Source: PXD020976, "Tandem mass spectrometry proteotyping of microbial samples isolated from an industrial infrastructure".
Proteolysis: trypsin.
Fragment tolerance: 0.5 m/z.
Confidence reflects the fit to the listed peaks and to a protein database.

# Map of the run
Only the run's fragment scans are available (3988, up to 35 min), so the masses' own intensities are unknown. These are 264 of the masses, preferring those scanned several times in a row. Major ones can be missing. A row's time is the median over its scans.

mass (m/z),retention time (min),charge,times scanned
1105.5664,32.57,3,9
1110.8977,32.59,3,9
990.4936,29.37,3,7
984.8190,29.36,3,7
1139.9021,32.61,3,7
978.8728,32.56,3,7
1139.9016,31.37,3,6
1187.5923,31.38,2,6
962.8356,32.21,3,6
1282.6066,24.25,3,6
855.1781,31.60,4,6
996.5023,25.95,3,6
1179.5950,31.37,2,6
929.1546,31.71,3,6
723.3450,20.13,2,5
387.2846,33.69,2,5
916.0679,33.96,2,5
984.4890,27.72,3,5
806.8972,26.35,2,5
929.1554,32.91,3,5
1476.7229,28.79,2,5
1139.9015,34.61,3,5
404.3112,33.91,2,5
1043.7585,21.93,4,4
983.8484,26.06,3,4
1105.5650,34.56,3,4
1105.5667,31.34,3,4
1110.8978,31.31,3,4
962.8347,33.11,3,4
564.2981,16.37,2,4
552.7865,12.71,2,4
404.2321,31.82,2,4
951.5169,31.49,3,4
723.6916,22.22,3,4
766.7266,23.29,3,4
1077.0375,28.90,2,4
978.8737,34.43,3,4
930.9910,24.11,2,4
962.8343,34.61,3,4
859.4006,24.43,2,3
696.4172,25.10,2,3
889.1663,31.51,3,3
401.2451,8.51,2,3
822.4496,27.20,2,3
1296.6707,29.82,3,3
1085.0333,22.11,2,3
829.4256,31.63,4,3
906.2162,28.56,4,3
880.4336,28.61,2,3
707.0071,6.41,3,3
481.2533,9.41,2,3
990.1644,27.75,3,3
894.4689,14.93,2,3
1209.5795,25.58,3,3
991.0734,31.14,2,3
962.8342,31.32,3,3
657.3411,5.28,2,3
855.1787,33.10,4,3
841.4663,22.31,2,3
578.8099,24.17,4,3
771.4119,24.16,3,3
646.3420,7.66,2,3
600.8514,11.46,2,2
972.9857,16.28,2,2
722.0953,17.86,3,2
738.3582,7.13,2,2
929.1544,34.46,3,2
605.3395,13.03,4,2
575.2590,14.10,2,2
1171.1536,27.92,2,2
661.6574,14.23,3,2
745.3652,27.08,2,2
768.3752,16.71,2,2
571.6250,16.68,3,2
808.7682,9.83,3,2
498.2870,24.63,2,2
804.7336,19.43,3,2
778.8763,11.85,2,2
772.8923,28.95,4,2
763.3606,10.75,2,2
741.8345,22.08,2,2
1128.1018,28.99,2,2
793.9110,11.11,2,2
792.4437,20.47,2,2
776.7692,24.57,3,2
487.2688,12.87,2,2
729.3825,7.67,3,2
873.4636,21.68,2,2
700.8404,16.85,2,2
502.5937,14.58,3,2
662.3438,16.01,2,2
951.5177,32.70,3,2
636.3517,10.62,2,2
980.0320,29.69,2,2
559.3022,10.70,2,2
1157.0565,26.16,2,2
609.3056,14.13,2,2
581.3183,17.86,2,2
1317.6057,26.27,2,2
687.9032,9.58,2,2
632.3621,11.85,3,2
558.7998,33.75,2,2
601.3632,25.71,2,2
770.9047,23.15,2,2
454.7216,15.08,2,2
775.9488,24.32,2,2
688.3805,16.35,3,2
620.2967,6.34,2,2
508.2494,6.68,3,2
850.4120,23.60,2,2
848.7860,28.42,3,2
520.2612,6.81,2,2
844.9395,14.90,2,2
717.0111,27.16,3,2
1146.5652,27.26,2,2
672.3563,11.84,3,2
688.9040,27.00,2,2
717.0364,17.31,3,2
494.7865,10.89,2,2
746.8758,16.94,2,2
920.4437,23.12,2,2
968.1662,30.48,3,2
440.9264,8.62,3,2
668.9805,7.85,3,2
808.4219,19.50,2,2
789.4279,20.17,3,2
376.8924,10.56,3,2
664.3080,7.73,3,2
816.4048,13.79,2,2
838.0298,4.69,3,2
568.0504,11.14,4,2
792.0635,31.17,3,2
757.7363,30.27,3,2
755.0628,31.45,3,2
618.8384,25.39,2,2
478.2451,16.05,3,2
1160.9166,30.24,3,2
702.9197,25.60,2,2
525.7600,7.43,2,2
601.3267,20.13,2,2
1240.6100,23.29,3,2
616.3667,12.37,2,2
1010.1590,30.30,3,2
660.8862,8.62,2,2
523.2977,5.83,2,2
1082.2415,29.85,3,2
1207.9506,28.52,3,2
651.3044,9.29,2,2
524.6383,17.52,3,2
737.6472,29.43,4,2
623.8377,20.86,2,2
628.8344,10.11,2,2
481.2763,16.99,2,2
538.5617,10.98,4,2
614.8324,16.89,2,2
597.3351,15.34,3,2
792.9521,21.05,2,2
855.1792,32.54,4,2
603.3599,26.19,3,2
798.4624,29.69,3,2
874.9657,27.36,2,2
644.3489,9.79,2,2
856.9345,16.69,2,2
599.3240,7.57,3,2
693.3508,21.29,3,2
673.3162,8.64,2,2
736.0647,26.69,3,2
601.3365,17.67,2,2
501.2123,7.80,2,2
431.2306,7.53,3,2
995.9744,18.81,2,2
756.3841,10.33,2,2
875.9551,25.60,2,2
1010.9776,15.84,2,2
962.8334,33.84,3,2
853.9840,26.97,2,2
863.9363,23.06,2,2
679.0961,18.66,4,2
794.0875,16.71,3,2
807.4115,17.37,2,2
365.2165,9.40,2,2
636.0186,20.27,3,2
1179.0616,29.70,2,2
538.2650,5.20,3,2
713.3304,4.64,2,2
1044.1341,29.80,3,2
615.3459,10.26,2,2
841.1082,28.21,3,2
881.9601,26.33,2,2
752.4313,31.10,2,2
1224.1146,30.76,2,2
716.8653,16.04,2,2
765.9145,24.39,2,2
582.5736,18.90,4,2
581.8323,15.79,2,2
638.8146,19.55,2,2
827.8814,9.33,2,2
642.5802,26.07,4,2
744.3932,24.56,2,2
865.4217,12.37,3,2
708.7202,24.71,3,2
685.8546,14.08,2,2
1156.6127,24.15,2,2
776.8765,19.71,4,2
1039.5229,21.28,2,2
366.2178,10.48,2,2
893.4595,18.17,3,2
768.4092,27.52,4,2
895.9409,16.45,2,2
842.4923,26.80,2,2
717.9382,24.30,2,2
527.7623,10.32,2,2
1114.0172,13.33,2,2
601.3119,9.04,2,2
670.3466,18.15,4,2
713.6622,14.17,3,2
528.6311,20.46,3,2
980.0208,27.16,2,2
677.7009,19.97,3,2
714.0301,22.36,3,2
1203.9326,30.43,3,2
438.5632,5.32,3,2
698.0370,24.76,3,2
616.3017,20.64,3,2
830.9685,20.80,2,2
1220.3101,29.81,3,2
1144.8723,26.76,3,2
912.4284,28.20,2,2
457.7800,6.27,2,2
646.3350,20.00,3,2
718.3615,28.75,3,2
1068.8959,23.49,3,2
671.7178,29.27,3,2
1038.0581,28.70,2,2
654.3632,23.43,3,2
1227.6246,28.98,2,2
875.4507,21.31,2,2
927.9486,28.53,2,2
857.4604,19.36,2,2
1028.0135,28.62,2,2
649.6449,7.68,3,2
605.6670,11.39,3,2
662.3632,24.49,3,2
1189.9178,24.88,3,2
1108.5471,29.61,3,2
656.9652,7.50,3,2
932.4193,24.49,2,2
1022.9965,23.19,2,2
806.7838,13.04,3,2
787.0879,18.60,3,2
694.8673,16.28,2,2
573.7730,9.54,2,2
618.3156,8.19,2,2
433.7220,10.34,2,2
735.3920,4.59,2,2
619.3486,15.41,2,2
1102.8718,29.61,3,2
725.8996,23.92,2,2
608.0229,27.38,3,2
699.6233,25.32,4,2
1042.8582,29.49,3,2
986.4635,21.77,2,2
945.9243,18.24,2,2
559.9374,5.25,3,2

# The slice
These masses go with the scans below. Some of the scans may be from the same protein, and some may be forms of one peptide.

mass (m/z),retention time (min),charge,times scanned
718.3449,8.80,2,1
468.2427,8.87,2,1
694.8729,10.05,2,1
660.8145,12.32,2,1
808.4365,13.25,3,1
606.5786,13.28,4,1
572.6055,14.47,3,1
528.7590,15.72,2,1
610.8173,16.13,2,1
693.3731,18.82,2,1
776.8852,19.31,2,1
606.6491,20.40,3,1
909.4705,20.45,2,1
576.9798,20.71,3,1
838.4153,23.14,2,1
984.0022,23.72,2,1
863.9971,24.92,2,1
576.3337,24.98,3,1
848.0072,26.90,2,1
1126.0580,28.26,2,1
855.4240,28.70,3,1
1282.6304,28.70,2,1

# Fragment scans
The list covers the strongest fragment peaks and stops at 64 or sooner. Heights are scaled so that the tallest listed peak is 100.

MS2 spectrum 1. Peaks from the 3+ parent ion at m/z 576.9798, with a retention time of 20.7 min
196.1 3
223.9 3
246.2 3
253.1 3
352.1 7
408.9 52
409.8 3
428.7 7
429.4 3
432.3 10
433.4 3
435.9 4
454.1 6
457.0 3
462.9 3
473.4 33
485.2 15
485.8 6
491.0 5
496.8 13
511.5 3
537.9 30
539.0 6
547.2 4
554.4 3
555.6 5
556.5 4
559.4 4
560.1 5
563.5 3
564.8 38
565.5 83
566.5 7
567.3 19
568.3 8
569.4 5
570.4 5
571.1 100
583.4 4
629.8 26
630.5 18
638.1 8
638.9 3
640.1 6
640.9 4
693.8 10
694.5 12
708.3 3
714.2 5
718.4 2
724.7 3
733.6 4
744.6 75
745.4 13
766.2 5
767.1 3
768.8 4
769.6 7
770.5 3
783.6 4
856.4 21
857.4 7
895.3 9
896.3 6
Assigned peaks:
246.2 y2 +AR
432.3 y4 +SV
547.2 y5 +D
408.9 y7^2+ +LR
473.4 y8^2+ +E
537.9 y9^2+ +E
629.8 y11^2+ +LA
693.8 y12^2+ +Q
744.6 y13^2+ +T
496.8 y13^3+
567.3 b5-NH3
895.3 b8-H2O
571.1 parent-H2O^3+
433.4 y4 isotope
568.3 b5-NH3 isotope
896.3 b8-H2O isotope
Best match: QLTQLAEELRDSVAR (very high)

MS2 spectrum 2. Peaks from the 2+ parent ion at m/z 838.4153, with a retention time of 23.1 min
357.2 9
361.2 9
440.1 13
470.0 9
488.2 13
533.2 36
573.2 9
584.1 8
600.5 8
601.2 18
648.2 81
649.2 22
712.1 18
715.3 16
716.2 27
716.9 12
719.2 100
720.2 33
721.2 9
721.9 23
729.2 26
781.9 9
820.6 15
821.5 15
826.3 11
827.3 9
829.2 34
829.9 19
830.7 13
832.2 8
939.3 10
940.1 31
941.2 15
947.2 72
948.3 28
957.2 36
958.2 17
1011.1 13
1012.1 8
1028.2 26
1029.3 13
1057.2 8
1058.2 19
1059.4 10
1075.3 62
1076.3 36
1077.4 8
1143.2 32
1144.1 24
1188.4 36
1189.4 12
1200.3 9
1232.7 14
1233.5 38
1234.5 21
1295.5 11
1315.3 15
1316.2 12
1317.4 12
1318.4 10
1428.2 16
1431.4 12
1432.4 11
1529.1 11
Assigned peaks:
361.2 y3 +LTK
533.2 y5 +GD
648.2 y6 +D
719.2 y7 +A
832.2 y8 +I
947.2 y9 +D
1075.3 y10 +Q
1188.4 y11 +L
1431.4 y13 +NE
716.2 y13^2+
781.9 y14^2+ +M
488.2 b4
601.2 b5 +L
729.2 b6 +Q
957.2 b8 +DI
1028.2 b9 +A
1143.2 b10 +D
1200.3 b11 +G
1315.3 b12 +D
1058.2 y10-NH3
470.0 b4-H2O
584.1 b5-NH3
712.1 b6-NH3
939.3 b8-H2O
573.2 a5
829.2 parent-H2O^2+
649.2 y6 isotope
720.2 y7 isotope
948.3 y9 isotope
958.2 b8 isotope
1029.3 b9 isotope
1059.4 y10-NH3 isotope
1076.3 y10 isotope
1144.1 b10 isotope
1189.4 y11 isotope
1316.2 b12 isotope
1432.4 y13 isotope
Best match: LMNELQDIADGDLTK (very high)

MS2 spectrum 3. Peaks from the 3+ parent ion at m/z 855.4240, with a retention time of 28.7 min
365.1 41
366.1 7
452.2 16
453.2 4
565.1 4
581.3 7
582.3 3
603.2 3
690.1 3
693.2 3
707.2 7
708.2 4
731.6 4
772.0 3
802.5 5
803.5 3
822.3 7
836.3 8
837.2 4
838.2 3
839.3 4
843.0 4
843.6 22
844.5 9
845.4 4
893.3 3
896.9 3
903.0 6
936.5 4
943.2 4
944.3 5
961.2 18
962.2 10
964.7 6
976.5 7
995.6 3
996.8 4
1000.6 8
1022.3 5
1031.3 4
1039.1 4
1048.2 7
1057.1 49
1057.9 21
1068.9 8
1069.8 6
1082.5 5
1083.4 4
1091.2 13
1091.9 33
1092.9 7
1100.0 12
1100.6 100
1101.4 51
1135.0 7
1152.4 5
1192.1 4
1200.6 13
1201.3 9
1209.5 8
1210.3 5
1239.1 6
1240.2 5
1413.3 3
Assigned peaks:
365.1 y3 +SMK
452.2 y4 +S
565.1 y5 +I
693.2 y6 +Q
822.3 y7 +E
893.3 y8 +A
1022.3 y9 +E
802.5 y14^2+
903.0 y16^2+ +SN
995.6 y18^2+ +NA
1068.9 y19^2+ +F
961.2 b9
772.0 b14^2+
836.3 b15^2+ +E
936.5 b17^2+ +AE
1000.6 b18^2+ +Q
1057.1 b19^2+ +I
1100.6 b20^2+ +S
1209.5 b22^2+ +SM
1091.9 b20-H2O^2+
1200.6 b22-H2O^2+
366.1 y3 isotope
453.2 y4 isotope
962.2 b9 isotope
Best match: TLNVFNASNPELLEEAEQISSMK (very high)

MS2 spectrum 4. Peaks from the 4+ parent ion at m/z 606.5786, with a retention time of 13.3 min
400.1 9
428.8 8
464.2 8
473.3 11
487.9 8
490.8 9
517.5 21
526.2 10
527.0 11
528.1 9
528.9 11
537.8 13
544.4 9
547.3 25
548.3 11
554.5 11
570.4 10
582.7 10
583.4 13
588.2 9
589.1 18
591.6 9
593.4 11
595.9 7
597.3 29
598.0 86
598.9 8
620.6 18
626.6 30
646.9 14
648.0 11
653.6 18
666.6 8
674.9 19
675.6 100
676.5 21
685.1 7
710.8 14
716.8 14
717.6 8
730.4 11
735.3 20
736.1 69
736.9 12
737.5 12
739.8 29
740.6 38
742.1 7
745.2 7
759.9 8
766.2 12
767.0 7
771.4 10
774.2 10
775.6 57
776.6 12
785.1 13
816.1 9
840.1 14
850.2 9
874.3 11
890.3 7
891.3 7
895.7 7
Assigned peaks:
544.4 y5
646.9 y12^2+
675.6 y13^2+ +G
775.6 y15^2+ +AE
840.1 y16^2+ +E
890.3 y17^2+ +T
547.3 b5
874.3 b8 +PTE
737.5 b14^2+
736.1 b21^3+
548.3 b5 isotope
Best match: FKGDVPTEAEGQLTLHGVTKPAK (very high)

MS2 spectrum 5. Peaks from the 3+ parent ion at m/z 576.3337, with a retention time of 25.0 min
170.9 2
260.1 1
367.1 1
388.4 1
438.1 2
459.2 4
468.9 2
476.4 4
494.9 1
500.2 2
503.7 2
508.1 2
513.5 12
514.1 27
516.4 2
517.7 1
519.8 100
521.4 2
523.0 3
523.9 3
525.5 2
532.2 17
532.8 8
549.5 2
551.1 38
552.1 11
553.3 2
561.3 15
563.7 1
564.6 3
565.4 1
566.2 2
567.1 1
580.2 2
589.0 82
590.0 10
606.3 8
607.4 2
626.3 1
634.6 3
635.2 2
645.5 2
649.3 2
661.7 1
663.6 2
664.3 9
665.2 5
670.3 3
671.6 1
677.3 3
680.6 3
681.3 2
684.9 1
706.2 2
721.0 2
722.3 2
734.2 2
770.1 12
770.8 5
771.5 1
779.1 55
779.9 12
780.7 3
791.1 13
Assigned peaks:
459.2 y4
606.3 y5 +F
677.3 y6 +A
532.2 y10^2+
589.0 y11^2+ +L
645.5 y12^2+ +L
779.1 y15^2+ +PVA
438.1 b5
551.1 b6 +L
664.3 b7 +L
561.3 b12^2+
670.3 b14^2+ +FA
734.2 b15^2+ +Q
791.1 b16^2+ +L
552.1 b6 isotope
607.4 y5 isotope
665.2 b7 isotope
Best match: AVPVALLGNTNAFAQLK (very high)

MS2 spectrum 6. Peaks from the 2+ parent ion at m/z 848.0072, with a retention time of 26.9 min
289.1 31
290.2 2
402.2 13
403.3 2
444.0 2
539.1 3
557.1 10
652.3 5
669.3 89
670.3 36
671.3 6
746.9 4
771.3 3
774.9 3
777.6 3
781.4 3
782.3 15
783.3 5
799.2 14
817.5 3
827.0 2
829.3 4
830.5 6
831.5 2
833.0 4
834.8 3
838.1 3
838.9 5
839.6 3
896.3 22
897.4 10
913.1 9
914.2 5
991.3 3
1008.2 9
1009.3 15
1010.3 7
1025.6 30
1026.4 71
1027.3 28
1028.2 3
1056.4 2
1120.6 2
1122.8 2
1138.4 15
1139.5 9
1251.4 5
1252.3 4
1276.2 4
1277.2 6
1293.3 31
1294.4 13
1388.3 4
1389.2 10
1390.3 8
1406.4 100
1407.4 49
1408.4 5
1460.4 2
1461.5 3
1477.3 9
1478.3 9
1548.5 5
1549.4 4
Assigned peaks:
289.1 y3 +AAK
402.2 y4 +I
669.3 y7 +PGL
896.3 y9 +NL
1025.6 y10 +E
1138.4 y11 +L
746.9 y14^2+ +QII
444.0 b4
557.1 b5 +I
799.2 b7 +LE
913.1 b8 +N
1026.4 b9 +L
1293.3 b12 +PGL
1406.4 b13 +I
1548.5 b15 +AA
1120.6 y11-H2O
539.1 b5-H2O
781.4 b7-H2O
1009.3 b9-NH3
771.3 a7
782.3 y8 or b7-NH3
1008.2 b9-H2O or y10-NH3
838.9 parent-H2O^2+
403.3 y4 isotope
897.4 y9 isotope
914.2 b8 isotope
1010.3 b9-NH3 isotope
1027.3 b9 isotope
1139.5 y11 isotope
1294.4 b12 isotope
1407.4 b13 isotope
1549.4 b15 isotope
Best match: TTQIILENLPGLIAAK (very high)

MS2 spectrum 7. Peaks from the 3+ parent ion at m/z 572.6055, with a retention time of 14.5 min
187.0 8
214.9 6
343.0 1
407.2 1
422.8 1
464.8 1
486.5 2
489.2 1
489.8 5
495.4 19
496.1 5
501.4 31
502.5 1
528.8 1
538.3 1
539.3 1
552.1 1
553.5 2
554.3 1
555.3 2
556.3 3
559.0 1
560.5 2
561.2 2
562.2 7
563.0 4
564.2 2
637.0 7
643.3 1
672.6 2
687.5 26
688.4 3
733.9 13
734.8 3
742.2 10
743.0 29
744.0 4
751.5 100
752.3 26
Assigned peaks:
742.2 y6
637.0 y11^2+
687.5 y12^2+ +T
751.5 y13^2+ +Q
501.4 y13^3+
214.9 b2 +TI
495.4 y13-H2O^3+
187.0 a2
Best match: TIQTDTQDAVHAMER (very high)

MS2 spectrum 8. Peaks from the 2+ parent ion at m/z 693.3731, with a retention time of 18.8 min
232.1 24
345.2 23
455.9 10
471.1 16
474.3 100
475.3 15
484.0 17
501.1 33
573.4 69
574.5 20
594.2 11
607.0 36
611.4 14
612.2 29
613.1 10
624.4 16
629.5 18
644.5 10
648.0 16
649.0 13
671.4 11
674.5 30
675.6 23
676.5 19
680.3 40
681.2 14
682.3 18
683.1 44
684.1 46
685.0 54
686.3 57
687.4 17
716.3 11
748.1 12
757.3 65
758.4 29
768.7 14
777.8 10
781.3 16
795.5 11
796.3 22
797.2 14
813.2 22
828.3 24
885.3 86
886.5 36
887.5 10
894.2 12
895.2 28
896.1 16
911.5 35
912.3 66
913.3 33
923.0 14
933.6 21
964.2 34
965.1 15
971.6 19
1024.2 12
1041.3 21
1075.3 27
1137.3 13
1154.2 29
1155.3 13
Assigned peaks:
232.1 y2 +GR
345.2 y3 +I
474.3 y4 +E
573.4 y5 +V
686.3 y6 +L
757.3 y7 +A
828.3 y8 +A
885.3 y9 +G
501.1 b5
813.2 b9
912.3 b10 +V
1041.3 b11 +E
484.0 b5-NH3
612.2 b7-NH3
796.3 b9-NH3
894.2 b10-H2O
684.1 parent-H2O^2+
475.3 y4 isotope
574.5 y5 isotope
613.1 b7-NH3 isotope
687.4 y6 isotope
758.4 y7 isotope
797.2 b9-NH3 isotope
886.5 y9 isotope
913.3 b10 isotope
Best match: LSDNAGAALVEIGR (very high)

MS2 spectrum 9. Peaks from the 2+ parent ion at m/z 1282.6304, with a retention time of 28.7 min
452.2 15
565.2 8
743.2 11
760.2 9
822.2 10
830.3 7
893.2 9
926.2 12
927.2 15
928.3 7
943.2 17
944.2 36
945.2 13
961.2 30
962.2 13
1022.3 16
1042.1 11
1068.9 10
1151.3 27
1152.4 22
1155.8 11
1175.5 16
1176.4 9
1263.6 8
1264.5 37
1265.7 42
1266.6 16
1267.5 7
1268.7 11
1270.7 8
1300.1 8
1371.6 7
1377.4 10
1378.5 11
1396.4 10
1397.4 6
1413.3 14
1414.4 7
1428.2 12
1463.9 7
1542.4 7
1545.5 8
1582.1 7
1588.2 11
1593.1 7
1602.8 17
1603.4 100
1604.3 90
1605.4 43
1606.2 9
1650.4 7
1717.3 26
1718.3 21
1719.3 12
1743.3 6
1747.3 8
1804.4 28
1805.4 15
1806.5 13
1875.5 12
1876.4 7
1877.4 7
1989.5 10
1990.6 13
Same neutral mass as scan 3, in a different charge state and at about the same time. Recurring here: scan 3's b9, y4, y5, y7, y8, y9 and y19^2+.
Assigned peaks:
452.2 y4
565.2 y5 +I
822.2 y7 +EQ
893.2 y8 +A
1022.3 y9 +E
1151.3 y10 +E
1264.5 y11 +L
1377.4 y12 +L
1603.4 y14 +PE
1717.3 y15 +N
1804.4 y16 +S
1875.5 y17 +A
1989.5 y18 +N
1068.9 y19^2+ +F
1175.5 y21^2+ +NV
760.2 b7
961.2 b9 +SN
1413.3 b13
1542.4 b14 +E
743.2 b7-NH3
830.3 b8-NH3
943.2 b9-H2O
944.2 b9-NH3
1396.4 b13-NH3
945.2 b9-NH3 isotope
962.2 b9 isotope
1152.4 y10 isotope
1397.4 b13-NH3 isotope
1414.4 b13 isotope
1604.3 y14 isotope
1718.3 y15 isotope
1805.4 y16 isotope
1876.4 y17 isotope
1990.6 y18 isotope
Best match: TLNVFNASNPELLEEAEQISSMK (very high)

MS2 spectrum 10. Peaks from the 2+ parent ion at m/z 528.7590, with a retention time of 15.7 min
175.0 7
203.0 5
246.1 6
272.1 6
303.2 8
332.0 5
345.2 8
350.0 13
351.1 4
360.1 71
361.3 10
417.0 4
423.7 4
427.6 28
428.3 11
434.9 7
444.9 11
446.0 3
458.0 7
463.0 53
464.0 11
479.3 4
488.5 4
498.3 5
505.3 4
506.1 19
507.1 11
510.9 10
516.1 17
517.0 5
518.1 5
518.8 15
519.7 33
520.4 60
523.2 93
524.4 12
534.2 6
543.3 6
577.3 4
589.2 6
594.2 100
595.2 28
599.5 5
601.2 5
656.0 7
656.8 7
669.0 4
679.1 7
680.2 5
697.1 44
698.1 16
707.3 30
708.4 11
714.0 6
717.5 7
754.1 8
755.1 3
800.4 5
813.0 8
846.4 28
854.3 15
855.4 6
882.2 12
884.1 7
Assigned peaks:
303.2 y2 +QR
360.1 y3 +G
523.2 y4 +Y
594.2 y5 +A
707.3 y6 +L
854.3 y7 +F
427.6 y7^2+
203.0 b2 +SD
350.0 b3 +F
463.0 b4 +L
534.2 b5 +A
697.1 b6 +Y
882.2 b8 +GQ
506.1 y4-NH3
332.0 b3-H2O
516.1 b5-H2O
679.1 b6-H2O
519.7 parent-H2O^2+
351.1 b3 isotope
464.0 b4 isotope
517.0 b5-H2O isotope
524.4 y4 isotope
595.2 y5 isotope
698.1 b6 isotope
708.4 y6 isotope
855.4 y7 isotope
Best match: SDFLAYGQR (very high)

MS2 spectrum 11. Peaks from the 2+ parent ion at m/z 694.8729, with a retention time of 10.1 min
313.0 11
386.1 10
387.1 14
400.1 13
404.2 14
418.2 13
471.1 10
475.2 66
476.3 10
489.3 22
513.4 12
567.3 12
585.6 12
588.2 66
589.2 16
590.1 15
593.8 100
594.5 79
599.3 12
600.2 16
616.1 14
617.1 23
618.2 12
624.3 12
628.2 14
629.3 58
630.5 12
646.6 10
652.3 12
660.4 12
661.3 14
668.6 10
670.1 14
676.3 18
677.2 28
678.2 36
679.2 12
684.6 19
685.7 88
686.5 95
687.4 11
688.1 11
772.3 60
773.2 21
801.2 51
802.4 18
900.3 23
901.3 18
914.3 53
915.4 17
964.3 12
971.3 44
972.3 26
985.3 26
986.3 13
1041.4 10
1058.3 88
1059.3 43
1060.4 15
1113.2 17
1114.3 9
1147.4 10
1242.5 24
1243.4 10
Assigned peaks:
475.2 y4
588.2 y5 +L
772.3 y7 +AI
900.3 y8 +Q
971.3 y9 +A
1058.3 y10 +S
593.8 y11^2+ +K
617.1 b6
688.1 b7 +A
801.2 b8 +I
914.3 b9 +L
985.3 b10 +A
1242.5 b12 +QE
1041.4 y10-NH3
313.0 b3-H2O
400.1 b4-H2O
471.1 b5-H2O
600.2 b6-NH3
670.1 b7-H2O
387.1 y3-NH3 or y7^2+
685.7 parent-H2O^2+
476.3 y4 isotope
589.2 y5 isotope
618.2 b6 isotope
773.2 y7 isotope
802.4 b8 isotope
915.4 b9 isotope
972.3 y9 isotope
986.3 b10 isotope
1059.3 y10 isotope
1243.4 b12 isotope
Best match: SDKSAQAILAQEK (very high)

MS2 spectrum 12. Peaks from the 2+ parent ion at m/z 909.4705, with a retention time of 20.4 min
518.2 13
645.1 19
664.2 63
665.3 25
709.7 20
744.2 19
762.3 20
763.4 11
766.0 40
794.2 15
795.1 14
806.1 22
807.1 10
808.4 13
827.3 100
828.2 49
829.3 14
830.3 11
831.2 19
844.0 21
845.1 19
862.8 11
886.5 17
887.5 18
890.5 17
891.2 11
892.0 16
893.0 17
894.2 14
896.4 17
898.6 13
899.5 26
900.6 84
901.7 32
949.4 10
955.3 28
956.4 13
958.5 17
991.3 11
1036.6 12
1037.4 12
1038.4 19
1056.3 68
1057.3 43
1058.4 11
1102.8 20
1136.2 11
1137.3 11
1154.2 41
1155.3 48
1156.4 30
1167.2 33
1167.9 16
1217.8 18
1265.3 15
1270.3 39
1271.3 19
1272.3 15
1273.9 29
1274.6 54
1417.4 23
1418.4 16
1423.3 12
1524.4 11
Assigned peaks:
664.2 y6
827.3 y7 +Y
955.3 y8 +K
1056.3 y9 +T
1155.3 y10 +V
1270.3 y11 +D
1417.4 y12 +F
766.0 y13^2+ +I
991.3 b9
1154.2 b10 +Y
1423.3 b13 +PTA
1524.4 b14 +T
645.1 b6-H2O
744.2 b7-H2O
1136.2 b10-H2O
1137.3 b10-NH3 or y10-H2O
900.6 parent-H2O^2+
665.3 y6 isotope
828.2 y7 isotope
956.4 y8 isotope
1057.3 y9 isotope
1156.4 y10 isotope
1271.3 y11 isotope
1418.4 y12 isotope
Best match: SAEIFDVTKYPTATFK (very high)

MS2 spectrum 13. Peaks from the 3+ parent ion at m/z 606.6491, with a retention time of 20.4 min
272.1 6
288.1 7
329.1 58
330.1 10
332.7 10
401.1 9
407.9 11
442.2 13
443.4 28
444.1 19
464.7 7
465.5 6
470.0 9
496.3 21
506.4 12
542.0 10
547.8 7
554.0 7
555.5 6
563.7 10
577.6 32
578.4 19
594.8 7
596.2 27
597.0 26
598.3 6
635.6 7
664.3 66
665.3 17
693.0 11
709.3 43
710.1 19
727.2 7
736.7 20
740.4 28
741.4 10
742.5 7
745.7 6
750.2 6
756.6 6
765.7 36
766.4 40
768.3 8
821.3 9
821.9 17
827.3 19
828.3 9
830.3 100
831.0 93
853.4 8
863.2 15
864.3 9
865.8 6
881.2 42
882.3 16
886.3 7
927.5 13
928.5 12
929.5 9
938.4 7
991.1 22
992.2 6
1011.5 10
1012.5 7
Same neutral mass as scan 12, at another charge and at about the same time. Recurring here: scan 12's y6, y7 and y13^2+.
Assigned peaks:
664.3 y6
827.3 y7 +Y
635.6 y11^2+
709.3 y12^2+ +F
765.7 y13^2+ +I
830.3 y14^2+ +E
554.0 y14^3+
865.8 y15^2+ +A
288.1 b3 +SAE
401.1 b4 +I
863.2 b8
496.3 b9^2+ +K
938.4 y8-NH3
577.6 b10^2+ or y15^3+
665.3 y6 isotope
828.3 y7 isotope
864.3 b8 isotope
Best match: SAEIFDVTKYPTATFK (very high)

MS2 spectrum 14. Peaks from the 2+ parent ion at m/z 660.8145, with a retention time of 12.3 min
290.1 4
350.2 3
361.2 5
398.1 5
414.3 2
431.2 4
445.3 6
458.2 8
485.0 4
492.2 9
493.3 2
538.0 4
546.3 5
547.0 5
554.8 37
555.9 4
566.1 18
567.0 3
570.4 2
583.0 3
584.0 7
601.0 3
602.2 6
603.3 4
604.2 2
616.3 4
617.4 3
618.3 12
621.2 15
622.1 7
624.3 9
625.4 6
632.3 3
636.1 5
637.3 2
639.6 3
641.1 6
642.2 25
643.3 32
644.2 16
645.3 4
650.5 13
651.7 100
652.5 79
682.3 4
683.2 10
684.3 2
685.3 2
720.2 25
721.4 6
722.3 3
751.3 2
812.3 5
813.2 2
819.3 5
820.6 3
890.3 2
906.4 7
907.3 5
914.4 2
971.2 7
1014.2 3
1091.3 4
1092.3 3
Assigned peaks:
290.1 y2 +DR
361.2 y3 +A
492.2 y4 +M
621.2 y5 +E
720.2 y6 +V
819.3 y7 +V
906.4 y8 +S
1091.3 y10 +GQ
398.1 b4-NH3
485.0 b5-NH3
682.3 b7-H2O
683.2 b7-NH3
812.3 b8-NH3
651.7 parent-H2O^2+
493.3 y4 isotope
622.1 y5 isotope
684.3 b7-NH3 isotope
721.4 y6 isotope
813.2 b8-NH3 isotope
907.3 y8 isotope
1092.3 y10 isotope
Best match: QTGQSVVEMADR (very high)

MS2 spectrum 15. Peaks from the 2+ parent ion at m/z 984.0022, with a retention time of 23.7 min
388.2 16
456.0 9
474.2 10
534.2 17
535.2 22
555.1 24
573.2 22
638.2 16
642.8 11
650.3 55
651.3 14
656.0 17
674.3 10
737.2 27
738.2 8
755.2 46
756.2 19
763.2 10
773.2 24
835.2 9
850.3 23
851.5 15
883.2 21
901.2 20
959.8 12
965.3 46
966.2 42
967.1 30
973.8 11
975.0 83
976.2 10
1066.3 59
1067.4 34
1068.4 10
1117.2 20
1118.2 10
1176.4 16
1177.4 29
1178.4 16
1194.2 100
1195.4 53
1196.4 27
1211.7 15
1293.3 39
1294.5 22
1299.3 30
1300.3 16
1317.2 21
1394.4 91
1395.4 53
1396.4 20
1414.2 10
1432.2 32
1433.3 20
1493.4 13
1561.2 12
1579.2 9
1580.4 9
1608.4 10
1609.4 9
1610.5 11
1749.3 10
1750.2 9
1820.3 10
Assigned peaks:
388.2 y4
535.2 y5 +F
650.3 y6 +D
763.2 y7 +I
850.3 y8 +S
965.3 y9 +D
1066.3 y10 +T
1194.2 y11 +Q
1293.3 y12 +V
1394.4 y13 +T
1493.4 y14 +V
1608.4 y15 +D
474.2 b5
573.2 b6 +V
674.3 b7 +T
773.2 b8 +V
901.2 b9 +Q
1117.2 b11 +TD
1177.4 y11-NH3
456.0 b5-H2O
555.1 b6-H2O
656.0 b7-H2O
755.2 b8-H2O
883.2 b9-H2O
1176.4 y11-H2O or a12
975.0 parent-H2O^2+
651.3 y6 isotope
756.2 b8-H2O isotope
1067.4 y10 isotope
1118.2 b11 isotope
1178.4 y11-NH3 isotope
1195.4 y11 isotope
1294.5 y12 isotope
1395.4 y13 isotope
1609.4 y15 isotope
Best match: TGSIDVTVQTDSIDFGLAK (very high)

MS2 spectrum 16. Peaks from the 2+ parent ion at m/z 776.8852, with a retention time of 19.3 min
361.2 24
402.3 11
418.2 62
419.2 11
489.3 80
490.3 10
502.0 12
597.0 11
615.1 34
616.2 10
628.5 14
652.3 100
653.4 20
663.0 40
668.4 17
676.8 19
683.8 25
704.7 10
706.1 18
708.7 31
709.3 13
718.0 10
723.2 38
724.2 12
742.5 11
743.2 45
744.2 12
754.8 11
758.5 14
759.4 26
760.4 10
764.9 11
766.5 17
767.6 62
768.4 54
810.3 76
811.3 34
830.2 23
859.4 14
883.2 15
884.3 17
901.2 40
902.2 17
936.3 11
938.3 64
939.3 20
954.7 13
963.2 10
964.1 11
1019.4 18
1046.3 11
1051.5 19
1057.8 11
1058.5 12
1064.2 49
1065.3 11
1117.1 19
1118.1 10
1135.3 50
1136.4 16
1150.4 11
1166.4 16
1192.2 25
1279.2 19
Assigned peaks:
361.2 y3 +SVR
418.2 y4 +G
489.3 y5 +A
652.3 y6 +Y
723.2 y7 +A
810.3 y8 +S
938.3 y9 +Q
1051.5 y10 +L
1166.4 y11 +D
683.8 y13^2+ +LS
502.0 b5
615.1 b6 +L
743.2 b7 +Q
830.2 b8 +S
901.2 b9 +A
1064.2 b10 +Y
1135.3 b11 +A
597.0 b6-H2O
883.2 b9-H2O
884.3 b9-NH3
1046.3 b10-H2O
767.6 parent-H2O^2+
419.2 y4 isotope
490.3 y5 isotope
616.2 b6 isotope
653.4 y6 isotope
724.2 y7 isotope
744.2 b7 isotope
811.3 y8 isotope
902.2 b9 isotope
939.3 y9 isotope
1065.3 b10 isotope
1136.4 b11 isotope
Best match: ADLSDLQSAYAGSVR (very high)

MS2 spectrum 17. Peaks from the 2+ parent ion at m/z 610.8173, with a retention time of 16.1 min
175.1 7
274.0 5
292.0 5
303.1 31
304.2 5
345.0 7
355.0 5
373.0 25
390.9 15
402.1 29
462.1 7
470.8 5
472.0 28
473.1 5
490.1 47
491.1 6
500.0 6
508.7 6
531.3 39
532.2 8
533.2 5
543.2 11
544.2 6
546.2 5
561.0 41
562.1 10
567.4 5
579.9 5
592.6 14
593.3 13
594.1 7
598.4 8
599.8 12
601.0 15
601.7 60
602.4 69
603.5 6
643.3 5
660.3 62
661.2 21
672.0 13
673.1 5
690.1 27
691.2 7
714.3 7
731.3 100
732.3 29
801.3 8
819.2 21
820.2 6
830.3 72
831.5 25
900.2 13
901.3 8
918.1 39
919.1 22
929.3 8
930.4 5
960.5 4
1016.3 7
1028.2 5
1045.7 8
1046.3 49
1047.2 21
Assigned peaks:
175.1 y1 +R
303.1 y2 +Q
402.1 y3 +V
531.3 y4 +E
660.3 y5 +E
731.3 y6 +A
830.3 y7 +V
929.3 y8 +V
1016.3 y9 +S
508.7 y9^2+
292.0 b3 +GFS
390.9 b4 +V
490.1 b5 +V
561.0 b6 +A
690.1 b7 +E
819.2 b8 +E
918.1 b9 +V
1046.3 b10 +Q
274.0 b3-H2O
373.0 b4-H2O
472.0 b5-H2O
543.2 b6-H2O
672.0 b7-H2O
801.3 b8-H2O
900.2 b9-H2O
462.1 a5
601.7 parent-H2O^2+
473.1 b5-H2O isotope
491.1 b5 isotope
532.2 y4 isotope
562.1 b6 isotope
661.2 y5 isotope
673.1 b7-H2O isotope
691.2 b7 isotope
732.3 y6 isotope
820.2 b8 isotope
831.5 y7 isotope
901.3 b9-H2O isotope
919.1 b9 isotope
930.4 y8 isotope
1047.2 b10 isotope
Best match: GFSVVAEEVQR (very high)

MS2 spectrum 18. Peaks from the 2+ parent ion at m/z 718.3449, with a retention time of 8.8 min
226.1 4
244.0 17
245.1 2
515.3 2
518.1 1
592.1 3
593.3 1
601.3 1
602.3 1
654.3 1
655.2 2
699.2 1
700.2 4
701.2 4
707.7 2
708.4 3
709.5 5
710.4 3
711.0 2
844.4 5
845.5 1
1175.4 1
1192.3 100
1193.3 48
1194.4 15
Assigned peaks:
244.0 y2 +PK
515.3 y4 +RD
844.4 y7 +LSE
592.1 b5
1192.3 b10
226.1 y2-H2O
1175.4 b10-NH3
709.5 parent-H2O^2+
593.3 b5 isotope
845.5 y7 isotope
1193.3 b10 isotope
Best match: FSNQDLSERDPK (high)

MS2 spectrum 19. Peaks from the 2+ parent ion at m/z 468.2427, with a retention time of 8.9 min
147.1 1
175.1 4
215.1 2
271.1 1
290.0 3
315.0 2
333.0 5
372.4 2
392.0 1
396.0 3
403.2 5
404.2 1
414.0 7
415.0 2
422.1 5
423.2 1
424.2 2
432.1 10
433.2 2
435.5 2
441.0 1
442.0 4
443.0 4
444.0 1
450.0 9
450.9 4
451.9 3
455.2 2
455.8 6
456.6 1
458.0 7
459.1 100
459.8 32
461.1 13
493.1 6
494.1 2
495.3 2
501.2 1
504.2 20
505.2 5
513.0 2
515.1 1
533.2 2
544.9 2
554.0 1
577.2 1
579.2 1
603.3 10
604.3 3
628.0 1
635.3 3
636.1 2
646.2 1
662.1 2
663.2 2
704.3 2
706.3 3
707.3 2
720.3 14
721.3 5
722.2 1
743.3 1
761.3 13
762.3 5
Assigned peaks:
290.0 y2 +DR
403.2 y3 +L
504.2 y4 +T
603.3 y5 +V
333.0 b4
432.1 b5 +V
315.0 b4-H2O
414.0 b5-H2O
761.3 b8 or y7
459.1 parent-H2O^2+
404.2 y3 isotope
415.0 b5-H2O isotope
433.2 b5 isotope
604.3 y5 isotope
Best match: SSGTVTLDR (very high)

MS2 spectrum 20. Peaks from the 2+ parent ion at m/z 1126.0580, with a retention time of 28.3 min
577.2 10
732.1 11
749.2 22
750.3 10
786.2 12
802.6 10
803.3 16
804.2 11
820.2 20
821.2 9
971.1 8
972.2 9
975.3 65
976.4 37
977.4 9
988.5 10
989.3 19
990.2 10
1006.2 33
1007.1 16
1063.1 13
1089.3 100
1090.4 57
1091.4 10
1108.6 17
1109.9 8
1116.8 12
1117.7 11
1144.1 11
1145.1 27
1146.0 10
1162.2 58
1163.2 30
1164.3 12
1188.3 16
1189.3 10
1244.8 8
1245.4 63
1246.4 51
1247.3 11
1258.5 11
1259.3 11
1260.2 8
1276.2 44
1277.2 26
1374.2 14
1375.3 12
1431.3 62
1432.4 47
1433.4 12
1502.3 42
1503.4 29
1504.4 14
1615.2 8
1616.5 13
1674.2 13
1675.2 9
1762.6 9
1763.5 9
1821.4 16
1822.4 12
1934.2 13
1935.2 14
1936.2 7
Assigned peaks:
577.2 y5
975.3 y9
1089.3 y10 +N
1188.3 y11 +V
1245.4 y12 +G
1374.2 y13 +E
1431.3 y14 +G
1762.6 y17 +FLA
820.2 b7
1006.2 b9 +GE
1063.1 b10 +G
1162.2 b11 +V
1276.2 b12 +N
1821.4 b17
989.3 b9-NH3
1144.1 b11-H2O
1145.1 b11-NH3
1259.3 b12-NH3
732.1 b6-NH3 or y7-NH3
749.2 y7 or b6
1502.3 y15 or b14
1116.8 parent-H2O^2+
821.2 b7 isotope
976.4 y9 isotope
990.2 b9-NH3 isotope
1007.1 b9 isotope
1090.4 y10 isotope
1146.0 b11-NH3 isotope
1163.2 b11 isotope
1189.3 y11 isotope
1246.4 y12 isotope
1260.2 b12-NH3 isotope
1277.2 b12 isotope
1375.3 y13 isotope
1432.4 y14 isotope
1763.5 y17 isotope
1822.4 b17 isotope
Best match: NMNEFLAGEGVNPETAFLLGK (very high)

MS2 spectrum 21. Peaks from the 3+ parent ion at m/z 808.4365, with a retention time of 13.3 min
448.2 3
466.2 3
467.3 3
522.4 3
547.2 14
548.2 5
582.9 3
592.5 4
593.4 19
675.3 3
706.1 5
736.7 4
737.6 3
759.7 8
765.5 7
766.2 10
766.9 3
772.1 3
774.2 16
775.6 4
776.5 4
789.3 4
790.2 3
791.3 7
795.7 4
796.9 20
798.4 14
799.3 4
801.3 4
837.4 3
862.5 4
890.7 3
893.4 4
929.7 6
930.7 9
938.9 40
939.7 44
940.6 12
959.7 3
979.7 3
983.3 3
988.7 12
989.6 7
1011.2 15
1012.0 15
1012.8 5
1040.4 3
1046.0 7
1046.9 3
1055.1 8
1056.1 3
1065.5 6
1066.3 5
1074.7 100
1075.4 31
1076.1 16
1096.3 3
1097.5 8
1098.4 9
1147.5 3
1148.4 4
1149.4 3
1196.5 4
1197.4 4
Assigned peaks:
837.4 y8
582.9 y11^2+ +LTL
775.6 y15^2+
938.9 y18^2+ +PTE
988.7 y19^2+ +V
1074.7 y21^2+ +GD
448.2 b4
547.2 b5 +V
862.5 b16^2+
1055.1 b20^2+
548.2 b5 isotope
Best match: FKGDVPTEAEGQLTLHGVTKPAK (very high)

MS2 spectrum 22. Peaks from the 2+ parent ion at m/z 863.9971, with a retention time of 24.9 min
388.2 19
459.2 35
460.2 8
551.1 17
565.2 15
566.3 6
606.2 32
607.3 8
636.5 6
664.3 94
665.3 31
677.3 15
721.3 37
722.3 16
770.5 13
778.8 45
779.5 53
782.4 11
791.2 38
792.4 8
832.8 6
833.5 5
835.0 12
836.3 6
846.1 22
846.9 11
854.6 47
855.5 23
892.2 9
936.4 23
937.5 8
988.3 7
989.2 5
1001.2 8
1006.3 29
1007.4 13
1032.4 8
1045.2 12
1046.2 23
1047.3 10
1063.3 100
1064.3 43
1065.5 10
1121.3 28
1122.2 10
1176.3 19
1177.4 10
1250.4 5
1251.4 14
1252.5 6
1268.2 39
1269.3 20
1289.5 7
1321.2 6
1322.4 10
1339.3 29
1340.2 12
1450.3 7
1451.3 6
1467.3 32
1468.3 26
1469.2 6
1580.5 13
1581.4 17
Same neutral mass as scan 5, in a different charge state and at about the same time. The peaks in common include scan 5's b6, b7, y4, y5, y6 and y15^2+.
Assigned peaks:
388.2 y3 +QLK
459.2 y4 +A
606.2 y5 +F
677.3 y6 +A
791.2 y7 +N
892.2 y8 +T
1006.3 y9 +N
1063.3 y10 +G
1176.3 y11 +L
1289.5 y12 +L
778.8 y15^2+ +PVA
551.1 b6
664.3 b7 +L
721.3 b8 +G
835.0 b9 +N
936.4 b10 +T
1121.3 b12 +NA
1268.2 b13 +F
1339.3 b14 +A
1580.5 b16 +QL
988.3 y9-H2O
1046.2 y10-NH3
1032.4 b11-H2O
1250.4 b13-H2O
1251.4 b13-NH3
1322.4 b14-NH3
854.6 parent-H2O^2+
460.2 y4 isotope
607.3 y5 isotope
665.3 b7 isotope
722.3 b8 isotope
792.4 y7 isotope
937.5 b10 isotope
1007.4 y9 isotope
1047.3 y10-NH3 isotope
1064.3 y10 isotope
1122.2 b12 isotope
1177.4 y11 isotope
1252.5 b13-NH3 isotope
1269.3 b13 isotope
1340.2 b14 isotope
Best match: AVPVALLGNTNAFAQLK (very high)

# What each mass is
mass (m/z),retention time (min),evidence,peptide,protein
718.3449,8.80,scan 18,FSNQDLSERDPK,bamD
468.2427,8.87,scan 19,SSGTVTLDR,Protein YceI (A0A2P4REA4)
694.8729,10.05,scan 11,SDKSAQAILAQEK,Methyl-accepting chemotaxis protein (A0A2P4RI88)
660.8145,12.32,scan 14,QTGQSVVEMADR,Methyl-accepting chemotaxis protein (A0A2P4RI88)
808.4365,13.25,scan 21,FKGDVPTEAEGQLTLHGVTKPAK,Protein YceI (A0A2P4REA4)
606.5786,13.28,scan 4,FKGDVPTEAEGQLTLHGVTKPAK,Protein YceI (A0A2P4REA4)
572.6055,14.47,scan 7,TIQTDTQDAVHAMER,Methyl-accepting chemotaxis protein (A0A2P4RI88)
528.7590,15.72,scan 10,SDFLAYGQR,bamD
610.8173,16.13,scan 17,GFSVVAEEVQR,Methyl-accepting chemotaxis protein (A0A2P4RI88)
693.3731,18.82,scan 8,LSDNAGAALVEIGR,Methyl-accepting chemotaxis protein (A0A2P4RI88)
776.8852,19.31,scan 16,ADLSDLQSAYAGSVR,Methyl-accepting chemotaxis protein (A0A2P4RI88)
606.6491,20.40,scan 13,SAEIFDVTKYPTATFK,Protein YceI (A0A2P4REA4)
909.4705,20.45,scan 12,SAEIFDVTKYPTATFK,Protein YceI (A0A2P4REA4)
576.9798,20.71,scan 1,QLTQLAEELRDSVAR,Methyl-accepting chemotaxis protein (A0A2P4RI88)
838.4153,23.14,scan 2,LMNELQDIADGDLTK,Methyl-accepting chemotaxis protein (A0A2P4RI88)
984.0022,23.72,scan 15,TGSIDVTVQTDSIDFGLAK,Protein YceI (A0A2P4REA4)
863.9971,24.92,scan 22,AVPVALLGNTNAFAQLK,Methyl-accepting chemotaxis protein (A0A2P4RI88)
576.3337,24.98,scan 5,AVPVALLGNTNAFAQLK,Methyl-accepting chemotaxis protein (A0A2P4RI88)
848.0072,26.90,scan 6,TTQIILENLPGLIAAK,Methyl-accepting chemotaxis protein (A0A2P4RI88)
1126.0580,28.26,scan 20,NMNEFLAGEGVNPETAFLLGK,Methyl-accepting chemotaxis protein (A0A2P4RI88)
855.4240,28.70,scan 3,TLNVFNASNPELLEEAEQISSMK,Methyl-accepting chemotaxis protein (A0A2P4RI88)
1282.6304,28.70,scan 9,TLNVFNASNPELLEEAEQISSMK,Methyl-accepting chemotaxis protein (A0A2P4RI88)

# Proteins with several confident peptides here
- Scans 1, 2, 3, 5, 6, 7, 8, 9, 11, 14, 16, 17, 20 and 22: 12 peptides of Methyl-accepting chemotaxis protein (DEE74_25970, A0A2P4RI88, Ralstonia pickettii). These scans cover residues 122-138, 181-193, 201-223, 249-269, 315-330, 345-359, 425-439, 503-514, 608-618, 636-650, 661-674 and 727-741 of its 745 residues.
- Scans 4, 12, 13, 15, 19 and 21: 4 peptides of Protein YceI (yceI_2, A0A2P4REA4, Ralstonia pickettii). These scans cover residues 54-62, 66-84, 91-106 and 112-134 of its 198 residues.
- Scans 10 and 18: 2 peptides of Outer membrane protein assembly factor BamD (bamD, A0AAW4Q5I6, Ralstonia pickettii). These scans cover residues 149-160 and 267-275 of its 285 residues.